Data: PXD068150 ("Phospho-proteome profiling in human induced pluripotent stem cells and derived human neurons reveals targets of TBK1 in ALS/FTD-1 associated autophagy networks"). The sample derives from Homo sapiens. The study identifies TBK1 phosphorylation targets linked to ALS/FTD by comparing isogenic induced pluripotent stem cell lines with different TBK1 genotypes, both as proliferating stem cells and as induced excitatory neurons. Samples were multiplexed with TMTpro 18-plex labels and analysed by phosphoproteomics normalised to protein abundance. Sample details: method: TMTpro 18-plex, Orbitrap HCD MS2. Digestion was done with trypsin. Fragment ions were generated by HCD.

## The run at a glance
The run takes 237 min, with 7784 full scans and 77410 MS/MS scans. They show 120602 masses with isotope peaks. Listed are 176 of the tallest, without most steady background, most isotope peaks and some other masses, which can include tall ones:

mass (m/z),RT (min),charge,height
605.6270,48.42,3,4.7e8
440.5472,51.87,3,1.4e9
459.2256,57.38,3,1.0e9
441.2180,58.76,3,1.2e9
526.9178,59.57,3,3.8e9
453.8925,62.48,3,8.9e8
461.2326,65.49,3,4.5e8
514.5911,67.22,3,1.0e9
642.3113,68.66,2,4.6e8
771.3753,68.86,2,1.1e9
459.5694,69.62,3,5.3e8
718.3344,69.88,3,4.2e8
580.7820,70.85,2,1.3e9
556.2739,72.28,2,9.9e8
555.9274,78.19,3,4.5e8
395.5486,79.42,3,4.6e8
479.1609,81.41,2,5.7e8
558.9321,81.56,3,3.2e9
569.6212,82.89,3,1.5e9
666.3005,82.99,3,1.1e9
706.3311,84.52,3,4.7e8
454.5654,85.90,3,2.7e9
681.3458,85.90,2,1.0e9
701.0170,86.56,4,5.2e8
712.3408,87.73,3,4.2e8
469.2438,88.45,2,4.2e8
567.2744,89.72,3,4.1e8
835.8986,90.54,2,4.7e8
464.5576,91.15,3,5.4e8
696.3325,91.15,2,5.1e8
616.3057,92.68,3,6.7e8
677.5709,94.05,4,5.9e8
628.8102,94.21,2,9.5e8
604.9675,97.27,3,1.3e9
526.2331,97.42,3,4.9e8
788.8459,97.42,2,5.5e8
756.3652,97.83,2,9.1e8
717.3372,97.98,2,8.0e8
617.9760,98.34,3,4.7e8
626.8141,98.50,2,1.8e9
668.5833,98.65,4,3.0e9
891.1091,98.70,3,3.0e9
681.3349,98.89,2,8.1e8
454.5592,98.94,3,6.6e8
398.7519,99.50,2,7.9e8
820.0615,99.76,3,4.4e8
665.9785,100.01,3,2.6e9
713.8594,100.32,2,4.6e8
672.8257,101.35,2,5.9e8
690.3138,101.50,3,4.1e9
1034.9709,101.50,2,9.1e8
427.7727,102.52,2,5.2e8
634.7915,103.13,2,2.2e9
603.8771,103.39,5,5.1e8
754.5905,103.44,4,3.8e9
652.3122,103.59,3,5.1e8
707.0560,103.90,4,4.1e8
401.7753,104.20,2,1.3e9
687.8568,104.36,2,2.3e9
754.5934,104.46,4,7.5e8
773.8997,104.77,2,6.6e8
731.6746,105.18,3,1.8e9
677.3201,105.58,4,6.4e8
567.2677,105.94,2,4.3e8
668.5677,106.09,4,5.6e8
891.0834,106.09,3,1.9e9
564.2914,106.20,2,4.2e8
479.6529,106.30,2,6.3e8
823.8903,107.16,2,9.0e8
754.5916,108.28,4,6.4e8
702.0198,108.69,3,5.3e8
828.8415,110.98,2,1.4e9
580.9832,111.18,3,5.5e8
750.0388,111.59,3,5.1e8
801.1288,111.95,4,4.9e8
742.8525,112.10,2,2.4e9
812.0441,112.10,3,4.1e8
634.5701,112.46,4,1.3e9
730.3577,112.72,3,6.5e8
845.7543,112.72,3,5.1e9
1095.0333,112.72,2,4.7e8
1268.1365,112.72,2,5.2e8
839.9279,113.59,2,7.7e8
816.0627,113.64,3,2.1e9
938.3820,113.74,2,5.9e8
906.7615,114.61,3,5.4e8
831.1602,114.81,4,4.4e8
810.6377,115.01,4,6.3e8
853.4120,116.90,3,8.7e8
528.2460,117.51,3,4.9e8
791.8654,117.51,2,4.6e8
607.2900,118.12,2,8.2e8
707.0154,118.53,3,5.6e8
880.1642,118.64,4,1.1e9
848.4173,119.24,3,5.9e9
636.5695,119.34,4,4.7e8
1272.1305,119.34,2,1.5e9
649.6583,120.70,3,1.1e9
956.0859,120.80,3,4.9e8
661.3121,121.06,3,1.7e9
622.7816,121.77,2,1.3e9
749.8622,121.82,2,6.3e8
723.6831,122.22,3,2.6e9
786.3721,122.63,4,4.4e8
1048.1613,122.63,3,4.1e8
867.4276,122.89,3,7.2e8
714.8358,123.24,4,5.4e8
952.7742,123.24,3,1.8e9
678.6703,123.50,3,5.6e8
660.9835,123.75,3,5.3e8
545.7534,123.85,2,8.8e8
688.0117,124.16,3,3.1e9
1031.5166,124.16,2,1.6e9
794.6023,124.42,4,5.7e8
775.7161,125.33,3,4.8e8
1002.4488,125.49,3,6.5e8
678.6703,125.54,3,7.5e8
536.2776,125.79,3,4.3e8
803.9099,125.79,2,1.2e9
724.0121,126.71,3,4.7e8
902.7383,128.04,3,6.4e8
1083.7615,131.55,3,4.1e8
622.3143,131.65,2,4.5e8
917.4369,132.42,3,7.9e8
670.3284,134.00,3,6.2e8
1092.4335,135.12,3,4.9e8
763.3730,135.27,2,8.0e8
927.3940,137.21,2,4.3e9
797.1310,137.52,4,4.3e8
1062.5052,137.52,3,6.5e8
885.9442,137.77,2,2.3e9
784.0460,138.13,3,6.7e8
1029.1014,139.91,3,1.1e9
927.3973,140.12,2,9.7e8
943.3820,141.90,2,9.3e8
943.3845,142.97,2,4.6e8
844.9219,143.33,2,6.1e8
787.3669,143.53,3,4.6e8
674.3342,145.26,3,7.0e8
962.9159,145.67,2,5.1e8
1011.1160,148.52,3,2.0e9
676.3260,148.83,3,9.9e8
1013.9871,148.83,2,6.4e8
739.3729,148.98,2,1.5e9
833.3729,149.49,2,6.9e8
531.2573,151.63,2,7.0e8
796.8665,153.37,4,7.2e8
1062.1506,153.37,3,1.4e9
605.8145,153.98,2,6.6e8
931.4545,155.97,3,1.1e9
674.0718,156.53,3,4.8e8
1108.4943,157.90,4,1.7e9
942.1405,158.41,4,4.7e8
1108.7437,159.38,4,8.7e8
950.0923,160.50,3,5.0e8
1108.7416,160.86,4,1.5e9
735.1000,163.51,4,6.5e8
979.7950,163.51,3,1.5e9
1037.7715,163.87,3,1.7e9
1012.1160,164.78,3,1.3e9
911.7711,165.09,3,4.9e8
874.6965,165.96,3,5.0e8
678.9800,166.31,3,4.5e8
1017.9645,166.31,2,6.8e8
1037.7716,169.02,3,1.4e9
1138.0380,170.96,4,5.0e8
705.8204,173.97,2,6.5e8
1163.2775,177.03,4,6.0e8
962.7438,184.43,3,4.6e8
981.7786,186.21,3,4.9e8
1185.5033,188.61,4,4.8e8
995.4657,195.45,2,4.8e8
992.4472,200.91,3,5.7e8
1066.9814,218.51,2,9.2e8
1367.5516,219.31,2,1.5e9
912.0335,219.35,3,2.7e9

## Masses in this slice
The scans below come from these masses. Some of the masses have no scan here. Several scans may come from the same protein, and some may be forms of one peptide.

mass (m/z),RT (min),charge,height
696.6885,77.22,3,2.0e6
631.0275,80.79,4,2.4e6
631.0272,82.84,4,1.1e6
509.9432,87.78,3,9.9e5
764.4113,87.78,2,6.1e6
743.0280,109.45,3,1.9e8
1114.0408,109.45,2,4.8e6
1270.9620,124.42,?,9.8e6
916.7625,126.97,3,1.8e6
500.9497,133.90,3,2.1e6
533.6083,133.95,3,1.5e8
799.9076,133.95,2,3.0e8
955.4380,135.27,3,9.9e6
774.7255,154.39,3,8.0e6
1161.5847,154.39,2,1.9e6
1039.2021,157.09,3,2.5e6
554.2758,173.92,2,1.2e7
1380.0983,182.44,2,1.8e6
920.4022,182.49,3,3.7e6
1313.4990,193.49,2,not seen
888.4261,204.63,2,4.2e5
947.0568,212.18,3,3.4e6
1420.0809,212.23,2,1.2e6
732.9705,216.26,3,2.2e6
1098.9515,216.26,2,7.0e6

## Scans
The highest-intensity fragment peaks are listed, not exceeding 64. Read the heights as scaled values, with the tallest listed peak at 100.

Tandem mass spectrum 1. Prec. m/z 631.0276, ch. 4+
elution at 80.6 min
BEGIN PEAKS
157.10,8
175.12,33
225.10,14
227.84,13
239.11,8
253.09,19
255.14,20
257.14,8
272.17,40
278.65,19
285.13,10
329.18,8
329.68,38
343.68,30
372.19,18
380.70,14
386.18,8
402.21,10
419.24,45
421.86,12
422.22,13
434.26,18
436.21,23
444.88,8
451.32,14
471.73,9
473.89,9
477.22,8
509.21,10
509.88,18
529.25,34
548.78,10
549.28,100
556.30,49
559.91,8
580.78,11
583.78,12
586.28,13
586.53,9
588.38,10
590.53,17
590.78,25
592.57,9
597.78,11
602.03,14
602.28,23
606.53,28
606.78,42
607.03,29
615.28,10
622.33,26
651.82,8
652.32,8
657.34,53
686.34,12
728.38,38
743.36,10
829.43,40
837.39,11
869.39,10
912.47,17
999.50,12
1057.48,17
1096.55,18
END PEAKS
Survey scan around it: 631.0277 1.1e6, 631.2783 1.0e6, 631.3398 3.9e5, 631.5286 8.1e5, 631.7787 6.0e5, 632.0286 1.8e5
Annotated peaks: 175.12 -> y1, 225.10 -> int(N(+0.98)H-CO), 239.11 -> int(TH), 253.09 -> int(N(+0.98)H), 255.14 -> y2-NH3, 257.14 -> int(HF-CO), 272.17 -> y2, 278.65 -> y4++, 285.13 -> int(HF), 329.18 -> y5++, 343.68 -> b3++, 372.19 -> b4++, 386.18 -> int(THF), 402.21 -> y3-NH3, 419.24 -> y3, 434.26 -> b1, 436.21 -> b5++, 471.73 -> b6++, 529.25 -> b7++, 548.78 -> y10-CH4SO++, 549.28 -> b2, 556.30 -> y4, 580.78 -> y10++, 597.78 -> b8++, 606.53 -> prec-H3PO4++++, 606.78 -> prec-H3PO4++++ 13C, 607.03 -> prec-H3PO4++++ 13C2, 657.34 -> y5, 686.34 -> b3, 728.38 -> y6, 743.36 -> b4, 829.43 -> y7, 869.39 -> y16-H3PO4++, 912.47 -> y8-CH4SO, 999.50 -> y9-CH4SO, 1057.48 -> b7, 1096.55 -> y10-CH4SO
Sequence: (+304.21)-EN(+0.98)HGQADHS(+79.97)PSM(+15.99)TATHFPR (probable)
Source protein: Bargin (BARGIN, Q6ZT62) (or a close relative)

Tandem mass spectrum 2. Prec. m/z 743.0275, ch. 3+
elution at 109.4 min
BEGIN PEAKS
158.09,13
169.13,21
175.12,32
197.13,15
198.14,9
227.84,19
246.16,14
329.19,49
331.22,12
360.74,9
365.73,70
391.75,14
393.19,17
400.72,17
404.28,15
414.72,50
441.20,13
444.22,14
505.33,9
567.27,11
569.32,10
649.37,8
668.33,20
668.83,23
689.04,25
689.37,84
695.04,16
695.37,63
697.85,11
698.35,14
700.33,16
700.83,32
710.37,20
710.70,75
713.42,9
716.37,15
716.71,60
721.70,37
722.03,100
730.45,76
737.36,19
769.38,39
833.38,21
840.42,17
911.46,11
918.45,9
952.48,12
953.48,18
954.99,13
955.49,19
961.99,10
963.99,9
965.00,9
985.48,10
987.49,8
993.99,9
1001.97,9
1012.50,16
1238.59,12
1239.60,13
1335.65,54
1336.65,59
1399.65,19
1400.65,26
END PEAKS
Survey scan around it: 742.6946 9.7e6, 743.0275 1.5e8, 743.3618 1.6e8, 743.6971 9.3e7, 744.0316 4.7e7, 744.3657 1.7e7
Annotated peaks: 158.09 -> y1-NH3, 175.12 -> y1, 246.16 -> y2, 329.19 -> y3-CH4SO, 331.22 -> b3++, 365.73 -> b4-H3PO4++, 393.19 -> y3, 404.28 -> b1, 414.72 -> b4++, 441.20 -> int(PVED), 444.22 -> y4-CH4SO, 505.33 -> b2, 567.27 -> int(PPETAA), 668.33 -> y13-CH4SO++, 668.83 -> y13-CH4SO++ 13C, 697.85 -> b10++, 698.35 -> b10++ 13C, 700.33 -> y13++, 710.37 -> prec-H3PO4+++, 721.70 -> prec-CH4SO+++, 730.45 -> b4-H3PO4, 737.36 -> prec-NH3+++, 769.38 -> y7-CH4SO, 833.38 -> y7, 840.42 -> y8-CH4SO, 911.46 -> y9-CH4SO, 1012.50 -> y10-CH4SO, 1238.59 -> y12-CH4SO, 1239.60 -> y12-CH4SO 13C, 1335.65 -> y13-CH4SO, 1336.65 -> y13-CH4SO 13C, 1399.65 -> y13, 1400.65 -> y13 13C
Sequence: (+304.21)-VTRS(+79.97)PPETAAPVEDM(+15.99)AR (confident)
Source protein: Bargin (BARGIN, Q6ZT62) (or a close relative)

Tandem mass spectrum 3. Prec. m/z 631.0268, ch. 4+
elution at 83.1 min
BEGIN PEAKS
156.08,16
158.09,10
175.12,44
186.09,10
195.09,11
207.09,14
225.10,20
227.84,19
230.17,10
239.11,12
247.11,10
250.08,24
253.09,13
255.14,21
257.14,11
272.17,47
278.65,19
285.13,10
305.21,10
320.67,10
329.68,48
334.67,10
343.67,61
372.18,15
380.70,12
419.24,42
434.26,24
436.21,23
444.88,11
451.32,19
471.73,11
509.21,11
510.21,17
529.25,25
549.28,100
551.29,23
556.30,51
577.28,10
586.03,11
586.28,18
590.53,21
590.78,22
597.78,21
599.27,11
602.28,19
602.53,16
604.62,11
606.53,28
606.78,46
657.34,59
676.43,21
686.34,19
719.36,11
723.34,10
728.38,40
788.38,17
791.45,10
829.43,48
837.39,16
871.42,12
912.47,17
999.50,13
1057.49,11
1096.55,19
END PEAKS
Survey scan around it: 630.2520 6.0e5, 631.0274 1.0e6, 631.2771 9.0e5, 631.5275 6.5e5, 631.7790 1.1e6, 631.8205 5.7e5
Same precursor as scan 1, but 3 min later. The peaks in common include that scan's y1, y2, y3, y4, y4++, y5, y6 and y7.
Annotated peaks: 158.09 -> y1-NH3, 175.12 -> y1, 186.09 -> int(GQ), 195.09 -> int(HG), 225.10 -> int(N(+0.98)H-CO), 239.11 -> int(TH), 253.09 -> int(N(+0.98)H), 255.14 -> y2-NH3, 257.14 -> int(HF-CO), 272.17 -> y2, 278.65 -> y4++, 285.13 -> int(HF), 305.21 -> intact tag, 334.67 -> b3-H2O++, 343.67 -> b3++, 372.18 -> b4++, 419.24 -> y3, 434.26 -> b1, 436.21 -> b5++, 471.73 -> b6++, 529.25 -> b7++, 549.28 -> b2, 556.30 -> y4, 597.78 -> b8++, 606.53 -> prec-H3PO4++++, 606.78 -> prec-H3PO4++++ 13C, 657.34 -> y5, 686.34 -> b3, 728.38 -> y6, 829.43 -> y7, 871.42 -> b5, 912.47 -> y8-CH4SO, 999.50 -> y9-CH4SO, 1057.49 -> b7, 1096.55 -> y10-CH4SO
Sequence: (+304.21)-EN(+0.98)HGQADHS(+79.97)PSM(+15.99)TATHFPR (probable)
Source protein: Bargin (BARGIN, Q6ZT62) (or a close relative)

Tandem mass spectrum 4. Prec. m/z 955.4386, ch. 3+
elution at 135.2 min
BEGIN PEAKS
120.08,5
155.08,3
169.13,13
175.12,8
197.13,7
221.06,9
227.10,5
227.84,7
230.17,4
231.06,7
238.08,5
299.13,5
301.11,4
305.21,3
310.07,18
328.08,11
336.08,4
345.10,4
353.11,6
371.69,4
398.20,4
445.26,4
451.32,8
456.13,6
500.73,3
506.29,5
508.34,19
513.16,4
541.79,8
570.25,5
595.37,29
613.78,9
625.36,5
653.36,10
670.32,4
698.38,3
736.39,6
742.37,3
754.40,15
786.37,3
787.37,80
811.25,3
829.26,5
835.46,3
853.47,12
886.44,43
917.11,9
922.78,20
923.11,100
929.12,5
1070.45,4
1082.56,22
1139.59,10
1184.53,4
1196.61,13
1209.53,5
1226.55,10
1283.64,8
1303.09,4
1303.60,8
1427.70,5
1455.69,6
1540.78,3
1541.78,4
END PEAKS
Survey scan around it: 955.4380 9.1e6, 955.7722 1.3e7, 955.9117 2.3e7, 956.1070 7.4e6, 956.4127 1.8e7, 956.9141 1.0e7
Annotated peaks: 120.08 -> imm(F), 175.12 -> y1, 305.21 -> intact tag, 371.69 -> y9-H3PO4++, 445.26 -> y4, 500.73 -> y11-H3PO4++, 506.29 -> b3, 613.78 -> y13-H3PO4++, 625.36 -> a4, 653.36 -> b4, 670.32 -> y14-H3PO4++, 736.39 -> b5-H2O, 742.37 -> y9-H3PO4, 754.40 -> b5, 835.46 -> b6-H2O, 853.47 -> b6, 922.78 -> prec-H3PO4+++, 1226.55 -> y13-H3PO4, 1427.70 -> b12, 1540.78 -> b13, 1541.78 -> b13 13C
Sequence: (+304.21)-GSGFTVTGGTEELPEEEGGGGS(+79.97)GGRR (probable)
Source protein: Mediator of RNA polymerase II transcription subunit 12 (MED12, Q93074)

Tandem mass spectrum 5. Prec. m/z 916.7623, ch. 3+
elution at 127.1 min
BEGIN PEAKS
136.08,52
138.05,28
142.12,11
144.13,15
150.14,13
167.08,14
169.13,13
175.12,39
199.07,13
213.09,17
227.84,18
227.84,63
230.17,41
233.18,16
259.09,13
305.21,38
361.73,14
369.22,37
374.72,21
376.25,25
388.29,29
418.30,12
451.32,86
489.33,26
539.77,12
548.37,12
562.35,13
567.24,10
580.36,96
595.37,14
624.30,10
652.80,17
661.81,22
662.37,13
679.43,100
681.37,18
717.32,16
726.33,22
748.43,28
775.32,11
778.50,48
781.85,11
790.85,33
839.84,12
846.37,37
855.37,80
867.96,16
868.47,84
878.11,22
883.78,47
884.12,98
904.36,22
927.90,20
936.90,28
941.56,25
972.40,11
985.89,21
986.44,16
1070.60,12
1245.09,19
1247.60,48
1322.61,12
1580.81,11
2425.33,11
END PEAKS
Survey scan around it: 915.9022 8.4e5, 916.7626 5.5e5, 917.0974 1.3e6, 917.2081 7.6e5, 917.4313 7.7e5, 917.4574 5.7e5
Annotated peaks: 136.08 -> imm(Y), 259.09 -> int(EE), 305.21 -> intact tag, 374.72 -> b4++, 451.32 -> y1, 539.77 -> b8-H3PO4++, 562.35 -> y2-H2O, 580.36 -> y2, 661.81 -> b10-H3PO4++, 679.43 -> y3, 726.33 -> b11-H3PO4++, 748.43 -> b4, 775.32 -> b11++, 778.50 -> y4, 790.85 -> b12-H3PO4++, 839.84 -> b12++, 855.37 -> b13-H3PO4++, 904.36 -> b13++, 936.90 -> b14-H3PO4++, 941.56 -> y5, 985.89 -> b14++, 986.44 -> b15-H3PO4++, 1070.60 -> y6, 1322.61 -> b10-H3PO4
Sequence: (+304.21)-RTADSSSS(+79.97)EDEEEYVVEK(+304.21) (possible); or (+304.21)-RTADSSS(+79.97)SEDEEEYVVEK(+304.21) (unlikely); or (+304.21)-RTADSS(+79.97)SSEDEEEYVVEK(+304.21) (unlikely); or (+304.21)-RTADS(+79.97)SSSEDEEEYVVEK(+304.21) (unlikely)
Source protein: Chromobox protein homolog 5 (CBX5, P45973)

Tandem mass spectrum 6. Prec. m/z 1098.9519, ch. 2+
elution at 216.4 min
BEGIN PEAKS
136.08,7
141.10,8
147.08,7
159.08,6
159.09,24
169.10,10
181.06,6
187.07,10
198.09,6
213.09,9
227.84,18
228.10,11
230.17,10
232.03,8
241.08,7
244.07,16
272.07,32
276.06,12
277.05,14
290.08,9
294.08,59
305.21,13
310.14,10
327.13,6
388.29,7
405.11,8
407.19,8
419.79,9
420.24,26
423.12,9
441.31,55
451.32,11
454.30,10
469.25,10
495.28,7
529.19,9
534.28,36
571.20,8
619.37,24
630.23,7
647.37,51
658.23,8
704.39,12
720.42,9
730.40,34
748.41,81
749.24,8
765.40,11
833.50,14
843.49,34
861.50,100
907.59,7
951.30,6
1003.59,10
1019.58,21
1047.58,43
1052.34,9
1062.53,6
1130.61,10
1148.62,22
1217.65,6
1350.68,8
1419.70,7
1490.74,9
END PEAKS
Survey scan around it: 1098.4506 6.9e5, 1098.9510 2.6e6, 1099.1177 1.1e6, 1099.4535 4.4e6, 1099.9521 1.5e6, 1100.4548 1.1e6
Annotated peaks: 159.08 -> int(GE-CO), 159.09 -> imm(W), 187.07 -> int(GE), 272.07 -> int(EC(+57.02)-H2O), 276.06 -> y2-H2O, 290.08 -> int(EC(+57.02)), 294.08 -> y2, 305.21 -> intact tag, 405.11 -> y3-H2O, 420.24 -> b1, 423.12 -> y3, 534.28 -> b2, 619.37 -> a3, 647.37 -> b3, 720.42 -> a4, 730.40 -> b4-H2O, 748.41 -> b4, 749.24 -> y7-H3PO4, 833.50 -> a5, 843.49 -> b5-H2O, 861.50 -> b5, 951.30 -> y9-H3PO4, 1019.58 -> a6, 1047.58 -> b6, 1052.34 -> y10-H3PO4, 1130.61 -> b7-H2O, 1148.62 -> b7, 1217.65 -> b8-H2O, 1350.68 -> b9, 1419.70 -> b10-H3PO4, 1490.74 -> b11-H3PO4
Sequence: (+304.21)-DNLTLWTSDS(+79.97)AGEEC(+57.02)D (confident)
Source protein: 14-3-3 protein theta (YWHAQ, P27348)

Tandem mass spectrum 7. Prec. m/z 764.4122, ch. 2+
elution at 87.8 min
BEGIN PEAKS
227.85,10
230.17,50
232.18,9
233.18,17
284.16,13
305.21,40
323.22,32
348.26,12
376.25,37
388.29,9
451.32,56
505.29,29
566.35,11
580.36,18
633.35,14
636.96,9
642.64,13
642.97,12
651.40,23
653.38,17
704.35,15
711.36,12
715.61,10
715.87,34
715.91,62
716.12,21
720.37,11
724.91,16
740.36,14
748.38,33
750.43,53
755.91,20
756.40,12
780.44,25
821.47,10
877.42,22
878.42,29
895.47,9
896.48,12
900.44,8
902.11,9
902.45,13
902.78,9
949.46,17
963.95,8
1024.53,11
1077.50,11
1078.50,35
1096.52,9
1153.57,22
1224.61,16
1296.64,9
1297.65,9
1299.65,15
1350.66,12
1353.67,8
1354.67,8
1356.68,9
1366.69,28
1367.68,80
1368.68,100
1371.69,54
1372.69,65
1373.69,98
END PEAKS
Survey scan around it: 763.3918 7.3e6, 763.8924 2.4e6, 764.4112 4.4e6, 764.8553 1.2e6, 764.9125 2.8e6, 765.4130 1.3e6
Annotated peaks: 305.21 -> intact tag, 348.26 -> a1, 376.25 -> b1, 451.32 -> y1, 505.29 -> b2, 580.36 -> y2, 633.35 -> b3, 651.40 -> y3, 748.38 -> b4, 780.44 -> y4, 877.42 -> b5, 895.47 -> y5, 1077.50 -> b7
Sequence: (+304.21)-AEQDEAEK(+304.21) (confident)
Source protein: Ribosome biogenesis regulatory protein homolog (RRS1, Q15050)

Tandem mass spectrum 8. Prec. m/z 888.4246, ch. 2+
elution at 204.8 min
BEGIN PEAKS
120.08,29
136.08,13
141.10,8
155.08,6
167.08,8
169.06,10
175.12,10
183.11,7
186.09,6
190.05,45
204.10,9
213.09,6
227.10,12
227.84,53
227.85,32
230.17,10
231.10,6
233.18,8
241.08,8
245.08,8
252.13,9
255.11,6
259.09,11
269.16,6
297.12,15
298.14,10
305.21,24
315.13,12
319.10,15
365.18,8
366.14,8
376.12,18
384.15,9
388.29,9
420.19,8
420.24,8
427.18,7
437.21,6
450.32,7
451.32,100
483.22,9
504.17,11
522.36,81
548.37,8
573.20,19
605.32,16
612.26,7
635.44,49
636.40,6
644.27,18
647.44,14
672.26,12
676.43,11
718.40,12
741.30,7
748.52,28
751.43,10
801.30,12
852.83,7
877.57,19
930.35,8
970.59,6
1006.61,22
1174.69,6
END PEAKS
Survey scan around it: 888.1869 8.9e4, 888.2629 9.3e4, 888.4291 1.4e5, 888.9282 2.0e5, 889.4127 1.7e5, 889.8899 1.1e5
Annotated peaks: 186.09 -> int(GQ), 190.05 -> b1, 231.10 -> int(EE-CO), 241.08 -> int(EE-H2O), 259.09 -> int(EE), 297.12 -> int(EGQ-H2O), 305.21 -> intact tag, 315.13 -> int(EGQ), 319.10 -> b2, 376.12 -> b3, 451.32 -> y1, 504.17 -> b4, 522.36 -> y2, 573.20 -> b5-H3PO4, 635.44 -> y3, 672.26 -> b6-H3PO4, 748.52 -> y4, 801.30 -> b7-H3PO4, 877.57 -> y5, 930.35 -> b8-H3PO4, 1006.61 -> y6, 1174.69 -> y8-H3PO4
Sequence: (+42.01)-M(+15.99)EGQS(+79.97)VEELLAK(+304.21) (confident)
Source protein: Ribosome biogenesis regulatory protein homolog (RRS1, Q15050)

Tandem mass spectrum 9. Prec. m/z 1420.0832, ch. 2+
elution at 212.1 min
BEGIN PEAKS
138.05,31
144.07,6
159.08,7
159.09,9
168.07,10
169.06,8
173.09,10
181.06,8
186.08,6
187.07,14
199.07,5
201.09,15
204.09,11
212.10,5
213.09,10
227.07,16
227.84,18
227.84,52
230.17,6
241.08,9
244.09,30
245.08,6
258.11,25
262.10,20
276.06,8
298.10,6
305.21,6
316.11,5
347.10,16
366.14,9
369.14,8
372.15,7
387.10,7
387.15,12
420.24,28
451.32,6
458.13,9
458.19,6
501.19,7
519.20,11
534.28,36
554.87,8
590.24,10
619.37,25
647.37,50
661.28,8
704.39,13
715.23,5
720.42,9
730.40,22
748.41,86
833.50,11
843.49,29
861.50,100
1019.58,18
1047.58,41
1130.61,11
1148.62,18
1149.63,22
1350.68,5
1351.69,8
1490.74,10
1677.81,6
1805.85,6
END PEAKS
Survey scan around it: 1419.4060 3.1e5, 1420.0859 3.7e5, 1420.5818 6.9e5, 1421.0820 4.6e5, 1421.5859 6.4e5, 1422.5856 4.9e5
Against scan 6, the neutral mass is about 642.26 Da heavier. Shared peaks include that scan's b1, b2, b3, b4, b5, b6, b7 and b9.
Annotated peaks: 159.08 -> int(GE-CO), 159.09 -> imm(W), 169.06 -> int(GE-H2O), 173.09 -> int(AE-CO), 187.07 -> int(GE), 201.09 -> int(AE), 244.09 -> y2-H2O, 245.08 -> y2-NH3, 258.11 -> int(AGE), 262.10 -> y2, 276.06 -> int(C(+57.02)D), 305.21 -> intact tag, 316.11 -> y3-NH3, 347.10 -> int(C(+57.02)DA), 372.15 -> y4-H2O, 387.15 -> int(AGEE), 420.24 -> b1, 501.19 -> y5-H2O, 519.20 -> y5, 534.28 -> b2, 590.24 -> y6, 619.37 -> a3, 647.37 -> b3, 661.28 -> y7, 720.42 -> a4, 730.40 -> b4-H2O, 748.41 -> b4, 833.50 -> a5, 843.49 -> b5-H2O, 861.50 -> b5, 1019.58 -> a6, 1047.58 -> b6, 1130.61 -> b7-H2O, 1148.62 -> b7, 1149.63 -> b7 13C, 1350.68 -> b9, 1351.69 -> b9 13C, 1490.74 -> b11-H3PO4, 1805.85 -> b14-H3PO4
Sequence: (+304.21)-DNLTLWTSDS(+79.97)AGEEC(+57.02)DAAEGAEN (probable); or (+304.21)-DNLTLWTS(+79.97)DSAGEEC(+57.02)DAAEGAEN (unlikely)
Source protein: 14-3-3 protein theta (YWHAQ, P27348)

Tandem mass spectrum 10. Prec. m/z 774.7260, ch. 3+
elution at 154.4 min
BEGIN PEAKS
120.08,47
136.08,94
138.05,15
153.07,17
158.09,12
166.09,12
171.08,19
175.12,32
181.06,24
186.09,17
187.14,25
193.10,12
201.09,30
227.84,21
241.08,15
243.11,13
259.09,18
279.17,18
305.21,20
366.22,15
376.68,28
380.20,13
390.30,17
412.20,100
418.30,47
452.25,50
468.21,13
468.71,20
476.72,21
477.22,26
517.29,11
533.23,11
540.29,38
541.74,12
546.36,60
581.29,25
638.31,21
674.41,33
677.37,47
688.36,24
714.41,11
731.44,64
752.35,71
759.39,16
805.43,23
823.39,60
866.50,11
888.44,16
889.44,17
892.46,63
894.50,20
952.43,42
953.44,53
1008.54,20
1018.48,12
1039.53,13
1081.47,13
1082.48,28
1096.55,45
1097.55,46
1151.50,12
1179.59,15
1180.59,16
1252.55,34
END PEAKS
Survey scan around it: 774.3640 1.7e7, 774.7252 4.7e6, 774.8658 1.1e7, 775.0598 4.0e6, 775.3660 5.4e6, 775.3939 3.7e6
Annotated peaks: 120.08 -> imm(F), 136.08 -> imm(Y), 158.09 -> y1-NH3, 175.12 -> y1, 243.11 -> int(QGG), 305.21 -> intact tag, 390.30 -> a1, 418.30 -> b1, 546.36 -> b2, 674.41 -> b3, 677.37 -> y6, 714.41 -> b4-NH3, 731.44 -> b4, 805.43 -> y7, 866.50 -> a5, 892.46 -> y8, 894.50 -> b5, 1008.54 -> b6, 1039.53 -> y9, 1096.55 -> y10, 1097.55 -> y10 13C, 1179.59 -> y11-CH4SO, 1180.59 -> y11-CH4SO 13C
Sequence: (+304.21)-LQQGYNAM(+15.99)GFSQGGQFLR (confident)
Source protein: Palmitoyl-protein thioesterase 1 (PPT1, P50897)

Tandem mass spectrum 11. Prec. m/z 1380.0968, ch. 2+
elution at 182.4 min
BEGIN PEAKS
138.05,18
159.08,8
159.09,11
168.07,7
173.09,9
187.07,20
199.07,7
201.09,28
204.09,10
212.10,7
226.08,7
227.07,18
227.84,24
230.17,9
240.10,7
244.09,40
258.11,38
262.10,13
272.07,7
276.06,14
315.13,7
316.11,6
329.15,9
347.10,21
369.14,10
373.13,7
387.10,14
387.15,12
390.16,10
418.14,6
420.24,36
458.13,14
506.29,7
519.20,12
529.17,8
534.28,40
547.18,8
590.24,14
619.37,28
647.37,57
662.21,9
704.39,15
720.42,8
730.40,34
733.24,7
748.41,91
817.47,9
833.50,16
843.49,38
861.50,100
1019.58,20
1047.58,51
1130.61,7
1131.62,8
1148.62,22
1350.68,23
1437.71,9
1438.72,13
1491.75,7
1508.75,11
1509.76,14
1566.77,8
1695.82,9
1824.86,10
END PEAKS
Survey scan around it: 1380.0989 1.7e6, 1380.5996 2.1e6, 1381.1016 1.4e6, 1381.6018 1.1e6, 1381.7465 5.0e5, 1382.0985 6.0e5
Against scan 9, this peptide measures about 79.97 Da lighter. Recurring here: that scan's b4, b5, b6, b7, b9, y2, y5 and y6.
Annotated peaks: 159.08 -> int(SA), 159.09 -> imm(W), 173.09 -> int(AE-CO), 187.07 -> int(GE), 201.09 -> int(AE), 240.10 -> int(AGE-H2O), 244.09 -> y2-H2O, 258.11 -> int(AGE), 262.10 -> y2, 276.06 -> int(C(+57.02)D), 315.13 -> y3-H2O, 316.11 -> y3-NH3, 329.15 -> int(AAEG), 347.10 -> int(C(+57.02)DA), 373.13 -> y4-NH3, 387.15 -> int(AGEE), 390.16 -> y4, 418.14 -> int(C(+57.02)DAA), 420.24 -> b1, 506.29 -> a2, 519.20 -> y5, 534.28 -> b2, 590.24 -> y6, 619.37 -> a3, 647.37 -> b3, 720.42 -> a4, 730.40 -> b4-H2O, 748.41 -> b4, 833.50 -> a5, 843.49 -> b5-H2O, 861.50 -> b5, 1019.58 -> a6, 1047.58 -> b6, 1130.61 -> b7-H2O, 1131.62 -> b7-H2O 13C, 1148.62 -> b7, 1350.68 -> b9, 1437.71 -> b10, 1438.72 -> b10 13C, 1508.75 -> b11, 1509.76 -> b11 13C
Sequence: (+304.21)-DNLTLWTSDSAGEEC(+57.02)DAAEGAEN (confident)
Source protein: 14-3-3 protein theta (YWHAQ, P27348)

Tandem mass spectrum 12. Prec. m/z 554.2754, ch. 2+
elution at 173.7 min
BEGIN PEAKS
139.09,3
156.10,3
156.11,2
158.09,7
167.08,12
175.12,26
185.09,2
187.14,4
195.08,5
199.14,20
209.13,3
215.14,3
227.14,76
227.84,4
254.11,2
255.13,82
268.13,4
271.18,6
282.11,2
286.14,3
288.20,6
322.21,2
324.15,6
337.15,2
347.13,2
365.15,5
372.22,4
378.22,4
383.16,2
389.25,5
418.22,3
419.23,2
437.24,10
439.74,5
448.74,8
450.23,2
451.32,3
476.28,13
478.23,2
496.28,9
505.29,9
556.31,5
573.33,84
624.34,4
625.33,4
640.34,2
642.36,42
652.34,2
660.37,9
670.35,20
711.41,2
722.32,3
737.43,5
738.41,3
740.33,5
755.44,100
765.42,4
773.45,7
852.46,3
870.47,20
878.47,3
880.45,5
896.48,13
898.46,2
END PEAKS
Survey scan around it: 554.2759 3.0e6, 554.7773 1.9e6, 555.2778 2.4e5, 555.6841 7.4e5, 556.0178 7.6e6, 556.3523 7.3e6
Annotated peaks: nothing assigned
Sequence: unknown

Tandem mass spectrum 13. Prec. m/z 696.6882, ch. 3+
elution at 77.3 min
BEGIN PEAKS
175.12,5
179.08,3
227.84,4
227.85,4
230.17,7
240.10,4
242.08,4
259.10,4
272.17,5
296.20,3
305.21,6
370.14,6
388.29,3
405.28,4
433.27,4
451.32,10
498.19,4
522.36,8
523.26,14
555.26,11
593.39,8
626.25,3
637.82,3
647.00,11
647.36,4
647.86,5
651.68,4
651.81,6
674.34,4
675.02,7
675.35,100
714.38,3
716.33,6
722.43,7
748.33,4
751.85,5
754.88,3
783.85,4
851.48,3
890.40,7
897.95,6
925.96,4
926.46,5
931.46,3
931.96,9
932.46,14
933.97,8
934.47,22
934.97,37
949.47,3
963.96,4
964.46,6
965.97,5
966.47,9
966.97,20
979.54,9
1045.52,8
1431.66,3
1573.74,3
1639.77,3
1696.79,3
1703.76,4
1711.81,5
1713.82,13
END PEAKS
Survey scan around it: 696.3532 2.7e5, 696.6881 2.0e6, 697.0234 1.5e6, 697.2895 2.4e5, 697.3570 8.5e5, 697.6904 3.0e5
Annotated peaks: 305.21 -> intact tag, 405.28 -> a1, 433.27 -> b1, 451.32 -> y1, 522.36 -> y2, 555.26 -> b6++, 593.39 -> y3, 675.35 -> prec-CH4SO+++, 722.43 -> y4, 748.33 -> b9++, 754.88 -> y10++, 783.85 -> b10++, 851.48 -> y5, 979.54 -> y6, 1045.52 -> b6-CH4SO, 1431.66 -> b9-CH4SO, 1573.74 -> b11-CH4SO
Sequence: (+304.21)-QM(+15.99)REEDQEEAAK(+304.21) (probable)
Source protein: Ribosome biogenesis regulatory protein homolog (RRS1, Q15050)

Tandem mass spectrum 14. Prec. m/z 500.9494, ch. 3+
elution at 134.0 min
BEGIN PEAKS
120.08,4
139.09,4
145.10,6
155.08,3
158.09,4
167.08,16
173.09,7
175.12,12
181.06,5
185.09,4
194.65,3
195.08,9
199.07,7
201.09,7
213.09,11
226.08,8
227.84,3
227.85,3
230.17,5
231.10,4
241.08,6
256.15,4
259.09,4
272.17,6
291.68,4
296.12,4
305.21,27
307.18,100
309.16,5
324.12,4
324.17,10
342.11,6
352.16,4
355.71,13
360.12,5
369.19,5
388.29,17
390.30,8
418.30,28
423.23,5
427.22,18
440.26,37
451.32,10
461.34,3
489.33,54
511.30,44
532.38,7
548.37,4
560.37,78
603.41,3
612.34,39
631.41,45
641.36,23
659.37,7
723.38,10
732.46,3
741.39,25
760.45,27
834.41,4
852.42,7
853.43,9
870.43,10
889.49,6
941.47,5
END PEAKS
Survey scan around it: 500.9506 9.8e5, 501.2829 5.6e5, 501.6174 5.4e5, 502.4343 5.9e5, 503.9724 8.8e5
Annotated peaks: 139.09 -> int(S(-18.01)P-CO), 145.10 -> int(TA-CO), 155.08 -> int(TA-H2O), 158.09 -> y1-NH3, 167.08 -> int(S(-18.01)P), 173.09 -> int(TA), 175.12 -> y1, 201.09 -> int(AE), 213.09 -> int(ET-H2O), 231.10 -> int(ET), 241.08 -> int(EE-H2O), 256.15 -> y5++, 259.09 -> int(EE), 272.17 -> y2, 305.21 -> intact tag, 324.17 -> y3-NH3, 390.30 -> a1, 418.30 -> b1, 423.23 -> y4-NH3, 440.26 -> y4, 461.34 -> a2, 489.33 -> b2, 511.30 -> y5, 532.38 -> a3, 560.37 -> b3, 603.41 -> a4, 612.34 -> y6, 631.41 -> b4, 723.38 -> y7-H2O, 732.46 -> a5, 741.39 -> y7, 760.45 -> b5, 852.42 -> y8-H2O, 870.43 -> y8, 889.49 -> b6, 941.47 -> y9
Sequence: (+304.21)-LAAAEETAVS(-18.01)PR (probable)
Source protein: Protein PAXX (PAXX, Q9BUH6)

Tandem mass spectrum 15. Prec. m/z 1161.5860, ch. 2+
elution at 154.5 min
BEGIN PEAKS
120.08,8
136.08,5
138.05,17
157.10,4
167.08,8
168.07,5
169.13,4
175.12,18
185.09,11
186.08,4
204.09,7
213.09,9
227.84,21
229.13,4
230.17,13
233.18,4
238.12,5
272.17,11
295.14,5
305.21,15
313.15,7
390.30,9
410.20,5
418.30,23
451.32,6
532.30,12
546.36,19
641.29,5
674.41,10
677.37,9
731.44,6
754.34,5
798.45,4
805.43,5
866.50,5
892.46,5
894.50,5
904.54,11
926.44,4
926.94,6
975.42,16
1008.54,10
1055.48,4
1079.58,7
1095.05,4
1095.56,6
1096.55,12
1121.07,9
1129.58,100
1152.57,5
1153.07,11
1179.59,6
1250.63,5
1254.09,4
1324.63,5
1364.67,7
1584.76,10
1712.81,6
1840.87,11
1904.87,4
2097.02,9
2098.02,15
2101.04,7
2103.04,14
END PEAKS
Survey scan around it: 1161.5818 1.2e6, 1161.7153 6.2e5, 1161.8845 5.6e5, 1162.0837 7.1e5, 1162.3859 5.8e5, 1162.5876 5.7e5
The same neutral mass as scan 10, in a different charge state and at about the same time. The peaks in common include that scan's b4, b5, b6, y1, y6, y7, y8 and y10.
Annotated peaks: 120.08 -> imm(F), 136.08 -> imm(Y), 175.12 -> y1, 305.21 -> intact tag, 390.30 -> a1, 418.30 -> b1, 546.36 -> b2, 674.41 -> b3, 677.37 -> y6, 731.44 -> b4, 805.43 -> y7, 866.50 -> a5, 892.46 -> y8, 894.50 -> b5, 1008.54 -> b6, 1079.58 -> b7, 1096.55 -> y10, 1129.58 -> prec-CH4SO++, 1152.57 -> prec-H2O++, 1153.07 -> prec-NH3++, 1179.59 -> y11-CH4SO, 1250.63 -> y12-CH4SO, 1364.67 -> y13-CH4SO, 1584.76 -> y15-CH4SO, 1712.81 -> y16-CH4SO, 1840.87 -> y17-CH4SO, 1904.87 -> y17
Sequence: (+304.21)-LQQGYNAM(+15.99)GFSQGGQFLR (confident)
Source protein: Palmitoyl-protein thioesterase 1 (PPT1, P50897)

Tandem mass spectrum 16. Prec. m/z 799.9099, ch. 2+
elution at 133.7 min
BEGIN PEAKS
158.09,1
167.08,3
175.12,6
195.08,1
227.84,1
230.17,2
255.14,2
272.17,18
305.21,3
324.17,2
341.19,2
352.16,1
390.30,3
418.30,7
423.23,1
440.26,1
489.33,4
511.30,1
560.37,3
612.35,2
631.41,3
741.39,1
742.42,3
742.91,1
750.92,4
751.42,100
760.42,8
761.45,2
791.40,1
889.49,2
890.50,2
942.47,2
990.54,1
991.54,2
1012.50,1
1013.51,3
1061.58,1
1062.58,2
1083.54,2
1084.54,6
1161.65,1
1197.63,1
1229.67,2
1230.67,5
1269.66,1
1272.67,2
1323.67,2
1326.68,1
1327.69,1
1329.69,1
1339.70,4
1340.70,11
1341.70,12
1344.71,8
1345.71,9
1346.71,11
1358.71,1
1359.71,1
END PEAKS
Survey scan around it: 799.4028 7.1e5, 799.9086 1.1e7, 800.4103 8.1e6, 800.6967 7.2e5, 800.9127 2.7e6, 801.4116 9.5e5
Relative to scan 14, the neutral mass is about 97.98 Da heavier. Recurring here: scan 14's b1, b2, b3, b4, b6, y1 and y2.
Annotated peaks: 158.09 -> y1-NH3, 175.12 -> y1, 255.14 -> y2-NH3, 272.17 -> y2, 305.21 -> intact tag, 341.19 -> y3-H3PO4, 390.30 -> a1, 418.30 -> b1, 440.26 -> y4-H3PO4, 489.33 -> b2, 511.30 -> y5-H3PO4, 560.37 -> b3, 612.35 -> y6-H3PO4, 631.41 -> b4, 741.39 -> y7-H3PO4, 750.92 -> prec-H3PO4++, 889.49 -> b6, 890.50 -> b6 13C, 990.54 -> b7, 1012.50 -> y10-H3PO4, 1061.58 -> b8, 1083.54 -> y11-H3PO4, 1229.67 -> b10-H3PO4
Sequence: (+304.21)-LAAAEETAVS(+79.97)PR (confident)
Source protein: Protein PAXX (PAXX, Q9BUH6)

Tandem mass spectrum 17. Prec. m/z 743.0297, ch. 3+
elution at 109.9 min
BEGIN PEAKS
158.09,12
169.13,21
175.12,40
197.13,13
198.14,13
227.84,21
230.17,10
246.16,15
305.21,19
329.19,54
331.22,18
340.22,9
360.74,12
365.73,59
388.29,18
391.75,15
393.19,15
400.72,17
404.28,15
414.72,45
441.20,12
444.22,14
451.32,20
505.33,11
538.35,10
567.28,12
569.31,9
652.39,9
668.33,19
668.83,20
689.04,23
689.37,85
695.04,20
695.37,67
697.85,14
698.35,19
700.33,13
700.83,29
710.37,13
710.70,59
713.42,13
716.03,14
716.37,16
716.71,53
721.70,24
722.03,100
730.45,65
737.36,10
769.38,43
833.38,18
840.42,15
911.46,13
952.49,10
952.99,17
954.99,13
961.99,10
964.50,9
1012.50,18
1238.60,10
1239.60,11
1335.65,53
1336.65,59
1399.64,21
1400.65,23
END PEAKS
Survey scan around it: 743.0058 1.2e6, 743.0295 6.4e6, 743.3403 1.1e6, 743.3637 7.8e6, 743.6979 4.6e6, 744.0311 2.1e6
The same precursor as scan 2. The peaks in common include that scan's b4++, b10++, y1, y2, y3, y7, y13 and y13++.
Annotated peaks: 158.09 -> y1-NH3, 175.12 -> y1, 246.16 -> y2, 305.21 -> intact tag, 329.19 -> y3-CH4SO, 331.22 -> b3++, 365.73 -> b4-H3PO4++, 393.19 -> y3, 404.28 -> b1, 414.72 -> b4++, 441.20 -> int(PVED), 444.22 -> y4-CH4SO, 505.33 -> b2, 567.28 -> int(PPETAA), 668.33 -> y13-CH4SO++, 668.83 -> y13-CH4SO++ 13C, 697.85 -> b10++, 698.35 -> b10++ 13C, 700.33 -> y13++, 710.37 -> prec-H3PO4+++, 721.70 -> prec-CH4SO+++, 730.45 -> b4-H3PO4, 769.38 -> y7-CH4SO, 833.38 -> y7, 840.42 -> y8-CH4SO, 911.46 -> y9-CH4SO, 1012.50 -> y10-CH4SO, 1238.60 -> y12-CH4SO, 1239.60 -> y12-CH4SO 13C, 1335.65 -> y13-CH4SO, 1336.65 -> y13-CH4SO 13C, 1399.64 -> y13, 1400.65 -> y13 13C
Sequence: (+304.21)-VTRS(+79.97)PPETAAPVEDM(+15.99)AR (confident)
Source protein: Bargin (BARGIN, Q6ZT62) (or a close relative)

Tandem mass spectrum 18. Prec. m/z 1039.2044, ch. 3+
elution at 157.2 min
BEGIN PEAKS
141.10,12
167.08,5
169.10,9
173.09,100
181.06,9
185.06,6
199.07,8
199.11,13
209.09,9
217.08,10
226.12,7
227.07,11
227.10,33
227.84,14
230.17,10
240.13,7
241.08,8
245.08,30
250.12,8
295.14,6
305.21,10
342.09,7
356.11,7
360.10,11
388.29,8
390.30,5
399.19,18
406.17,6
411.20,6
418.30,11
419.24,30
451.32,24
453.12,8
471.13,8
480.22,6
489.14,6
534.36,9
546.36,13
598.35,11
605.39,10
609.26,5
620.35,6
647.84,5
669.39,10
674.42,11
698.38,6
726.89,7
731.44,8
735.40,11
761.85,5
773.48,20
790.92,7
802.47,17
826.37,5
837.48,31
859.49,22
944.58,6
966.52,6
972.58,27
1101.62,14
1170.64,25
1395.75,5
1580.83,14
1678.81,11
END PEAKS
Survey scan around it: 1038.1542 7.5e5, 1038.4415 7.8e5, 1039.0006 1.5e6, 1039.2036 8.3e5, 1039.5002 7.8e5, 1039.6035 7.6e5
Annotated peaks: nothing assigned
Sequence: unknown

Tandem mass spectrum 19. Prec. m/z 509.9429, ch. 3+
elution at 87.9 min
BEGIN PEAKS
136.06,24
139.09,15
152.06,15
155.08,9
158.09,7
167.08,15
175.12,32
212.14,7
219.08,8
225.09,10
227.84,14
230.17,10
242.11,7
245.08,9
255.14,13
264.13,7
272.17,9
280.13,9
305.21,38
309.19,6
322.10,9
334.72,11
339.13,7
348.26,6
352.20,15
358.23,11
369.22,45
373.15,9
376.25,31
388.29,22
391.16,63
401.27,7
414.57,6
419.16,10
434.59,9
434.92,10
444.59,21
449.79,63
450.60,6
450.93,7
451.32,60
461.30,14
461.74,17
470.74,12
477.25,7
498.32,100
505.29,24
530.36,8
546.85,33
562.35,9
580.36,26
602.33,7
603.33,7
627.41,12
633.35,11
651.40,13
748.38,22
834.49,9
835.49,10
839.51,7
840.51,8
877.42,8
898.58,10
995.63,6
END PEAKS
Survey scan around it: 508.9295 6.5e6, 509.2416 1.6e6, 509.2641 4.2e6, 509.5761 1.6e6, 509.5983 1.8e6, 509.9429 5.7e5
Same neutral mass as scan 7, in a different charge state and at about the same time. The peaks in common include scan 7's b1, b2, b3, b4, b5, y1, y2 and y3.
Annotated peaks: 305.21 -> intact tag, 348.26 -> a1, 376.25 -> b1, 451.32 -> y1, 505.29 -> b2, 562.35 -> y2-H2O, 580.36 -> y2, 633.35 -> b3, 651.40 -> y3, 748.38 -> b4, 877.42 -> b5
Sequence: (+304.21)-AEQDEAEK(+304.21) (confident)
Source protein: Ribosome biogenesis regulatory protein homolog (RRS1, Q15050)

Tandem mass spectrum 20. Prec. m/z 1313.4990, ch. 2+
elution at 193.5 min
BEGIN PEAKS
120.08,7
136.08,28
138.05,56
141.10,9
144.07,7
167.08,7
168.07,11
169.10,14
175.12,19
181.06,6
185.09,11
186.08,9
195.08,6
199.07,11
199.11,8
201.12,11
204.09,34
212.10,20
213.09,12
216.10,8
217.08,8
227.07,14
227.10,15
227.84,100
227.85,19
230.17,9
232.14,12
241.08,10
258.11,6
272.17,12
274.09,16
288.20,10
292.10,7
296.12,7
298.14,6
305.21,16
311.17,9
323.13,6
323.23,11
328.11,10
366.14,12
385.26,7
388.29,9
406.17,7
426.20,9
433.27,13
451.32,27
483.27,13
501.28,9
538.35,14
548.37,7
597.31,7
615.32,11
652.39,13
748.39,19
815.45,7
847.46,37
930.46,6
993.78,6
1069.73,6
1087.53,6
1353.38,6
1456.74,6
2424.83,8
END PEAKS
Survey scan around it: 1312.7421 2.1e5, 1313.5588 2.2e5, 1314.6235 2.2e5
Annotated peaks: nothing assigned
Sequence: no peptide assigned

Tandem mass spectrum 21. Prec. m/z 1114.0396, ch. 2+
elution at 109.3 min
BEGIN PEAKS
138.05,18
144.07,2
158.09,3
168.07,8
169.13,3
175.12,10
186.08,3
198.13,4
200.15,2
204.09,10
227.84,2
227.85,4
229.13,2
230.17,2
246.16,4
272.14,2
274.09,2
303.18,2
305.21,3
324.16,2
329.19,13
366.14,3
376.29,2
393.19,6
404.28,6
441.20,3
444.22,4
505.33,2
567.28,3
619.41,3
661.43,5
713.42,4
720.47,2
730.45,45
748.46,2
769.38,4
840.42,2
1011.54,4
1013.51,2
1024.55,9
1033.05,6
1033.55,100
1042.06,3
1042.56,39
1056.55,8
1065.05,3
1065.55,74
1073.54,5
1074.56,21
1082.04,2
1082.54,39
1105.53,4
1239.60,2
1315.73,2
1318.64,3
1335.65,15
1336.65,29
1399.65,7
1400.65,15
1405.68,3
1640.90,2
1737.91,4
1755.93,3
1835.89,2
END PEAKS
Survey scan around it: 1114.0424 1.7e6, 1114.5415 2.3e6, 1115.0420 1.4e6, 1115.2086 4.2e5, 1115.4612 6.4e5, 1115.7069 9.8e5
Same neutral mass as scan 17, at another charge. The peaks in common include scan 17's b1, b2, y1, y2, y3 and y13.
Annotated peaks: 158.09 -> y1-NH3, 175.12 -> y1, 229.13 -> y2-NH3, 246.16 -> y2, 305.21 -> intact tag, 329.19 -> y3-CH4SO, 376.29 -> a1, 393.19 -> y3, 404.28 -> b1, 444.22 -> y4-CH4SO, 505.33 -> b2, 661.43 -> b3, 730.45 -> b4-H3PO4, 769.38 -> y7-CH4SO, 840.42 -> y8-CH4SO, 1065.05 -> prec-H3PO4++, 1082.04 -> prec-CH4SO++, 1105.53 -> prec-NH3++, 1335.65 -> y13-CH4SO, 1399.65 -> y13
Sequence: (+304.21)-VTRS(+79.97)PPETAAPVEDM(+15.99)AR (probable)
Source protein: Bargin (BARGIN, Q6ZT62) (or a close relative)

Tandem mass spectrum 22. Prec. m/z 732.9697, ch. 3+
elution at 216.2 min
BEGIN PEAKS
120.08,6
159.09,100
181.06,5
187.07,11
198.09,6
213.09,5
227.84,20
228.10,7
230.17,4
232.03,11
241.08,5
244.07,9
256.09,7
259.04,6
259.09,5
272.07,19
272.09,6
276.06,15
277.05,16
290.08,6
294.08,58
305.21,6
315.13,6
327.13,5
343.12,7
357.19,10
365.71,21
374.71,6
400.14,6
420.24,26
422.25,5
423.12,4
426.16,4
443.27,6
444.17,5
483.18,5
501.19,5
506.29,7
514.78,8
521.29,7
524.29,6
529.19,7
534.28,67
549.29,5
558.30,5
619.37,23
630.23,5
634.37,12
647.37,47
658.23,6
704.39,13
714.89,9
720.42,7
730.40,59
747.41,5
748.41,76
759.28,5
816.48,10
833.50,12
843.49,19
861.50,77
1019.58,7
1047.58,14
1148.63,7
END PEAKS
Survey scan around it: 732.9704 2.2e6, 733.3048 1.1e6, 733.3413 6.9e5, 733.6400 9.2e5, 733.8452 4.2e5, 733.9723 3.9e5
Annotated peaks: 159.09 -> imm(W), 187.07 -> int(GE), 241.08 -> int(EE-H2O), 259.09 -> int(EE), 272.07 -> int(EC(+57.02)-H2O), 276.06 -> y2-H2O, 290.08 -> int(EC(+57.02)), 294.08 -> y2, 305.21 -> intact tag, 420.24 -> b1, 423.12 -> y3, 506.29 -> a2, 534.28 -> b2, 619.37 -> a3, 647.37 -> b3, 720.42 -> a4, 730.40 -> b4-H2O, 748.41 -> b4, 833.50 -> a5, 843.49 -> b5-H2O, 861.50 -> b5, 1019.58 -> a6, 1047.58 -> b6, 1148.63 -> b7
Sequence: (+304.21)-DNLTLWTSDS(+79.97)AGEEC(+57.02)D (possible); or (+304.21)-DNLTLWTS(+79.97)DSAGEEC(+57.02)D (possible)
Source protein: 14-3-3 protein theta (YWHAQ, P27348)

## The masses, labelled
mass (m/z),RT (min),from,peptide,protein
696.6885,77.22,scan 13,(+304.21)-QM(+15.99)REEDQEEAAK(+304.21),RRS1
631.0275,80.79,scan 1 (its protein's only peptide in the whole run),(+304.21)-EN(+0.98)HGQADHS(+79.97)PSM(+15.99)TATHFPR,BARGIN (or a close relative) (rests on one peptide)
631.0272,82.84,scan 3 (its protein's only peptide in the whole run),(+304.21)-EN(+0.98)HGQADHS(+79.97)PSM(+15.99)TATHFPR,BARGIN (or a close relative) (rests on one peptide)
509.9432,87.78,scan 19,(+304.21)-AEQDEAEK(+304.21),RRS1
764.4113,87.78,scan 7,(+304.21)-AEQDEAEK(+304.21),RRS1
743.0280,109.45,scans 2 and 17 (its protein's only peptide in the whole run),(+304.21)-VTRS(+79.97)PPETAAPVEDM(+15.99)AR,BARGIN (or a close relative) (rests on one peptide)
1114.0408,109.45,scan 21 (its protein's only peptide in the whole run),(+304.21)-VTRS(+79.97)PPETAAPVEDM(+15.99)AR,BARGIN (or a close relative) (rests on one peptide)
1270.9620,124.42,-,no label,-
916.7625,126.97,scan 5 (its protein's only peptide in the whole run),(+304.21)-RTADSSSS(+79.97)EDEEEYVVEK(+304.21) (site uncertain),CBX5 (rests on one peptide)
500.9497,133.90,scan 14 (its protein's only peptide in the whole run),(+304.21)-LAAAEETAVS(-18.01)PR,PAXX (rests on one peptide)
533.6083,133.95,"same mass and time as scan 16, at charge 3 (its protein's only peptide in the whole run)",(+304.21)-LAAAEETAVS(+79.97)PR,PAXX (rests on one peptide)
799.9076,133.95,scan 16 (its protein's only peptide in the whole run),(+304.21)-LAAAEETAVS(+79.97)PR,PAXX (rests on one peptide)
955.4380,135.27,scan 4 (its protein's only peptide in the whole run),(+304.21)-GSGFTVTGGTEELPEEEGGGGS(+79.97)GGRR,MED12 (rests on one peptide)
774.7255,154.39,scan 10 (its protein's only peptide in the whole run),(+304.21)-LQQGYNAM(+15.99)GFSQGGQFLR,PPT1 (rests on one peptide)
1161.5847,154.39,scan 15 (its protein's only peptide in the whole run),(+304.21)-LQQGYNAM(+15.99)GFSQGGQFLR,PPT1 (rests on one peptide)
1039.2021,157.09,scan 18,no label,-
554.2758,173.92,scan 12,no label,-
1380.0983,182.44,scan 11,(+304.21)-DNLTLWTSDSAGEEC(+57.02)DAAEGAEN,YWHAQ
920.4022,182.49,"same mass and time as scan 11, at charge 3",(+304.21)-DNLTLWTSDSAGEEC(+57.02)DAAEGAEN,YWHAQ
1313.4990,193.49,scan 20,no label,-
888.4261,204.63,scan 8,(+42.01)-M(+15.99)EGQS(+79.97)VEELLAK(+304.21),RRS1
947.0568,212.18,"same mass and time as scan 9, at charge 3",(+304.21)-DNLTLWTSDS(+79.97)AGEEC(+57.02)DAAEGAEN (site uncertain),YWHAQ
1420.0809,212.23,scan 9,(+304.21)-DNLTLWTSDS(+79.97)AGEEC(+57.02)DAAEGAEN (site uncertain),YWHAQ
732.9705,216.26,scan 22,(+304.21)-DNLTLWTSDS(+79.97)AGEEC(+57.02)D (site uncertain),YWHAQ
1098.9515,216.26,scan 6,(+304.21)-DNLTLWTSDS(+79.97)AGEEC(+57.02)D,YWHAQ

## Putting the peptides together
- Scans 1, 2, 3, 17 and 21: 2 peptides of Bargin (BARGIN, Q6ZT62). These scans cover residues 262-280 and 555-571 of its 677 residues. Each could also come from a close relative.
- Scans 6, 9, 11 and 22: 2 peptides of 14-3-3 protein theta (YWHAQ, P27348). These scans cover residues 223-245 of its 245 residues.
- Scans 7, 8, 13 and 19: 3 peptides of Ribosome biogenesis regulatory protein homolog (RRS1, Q15050). These scans cover residues 1-20 and 291-302 of its 365 residues.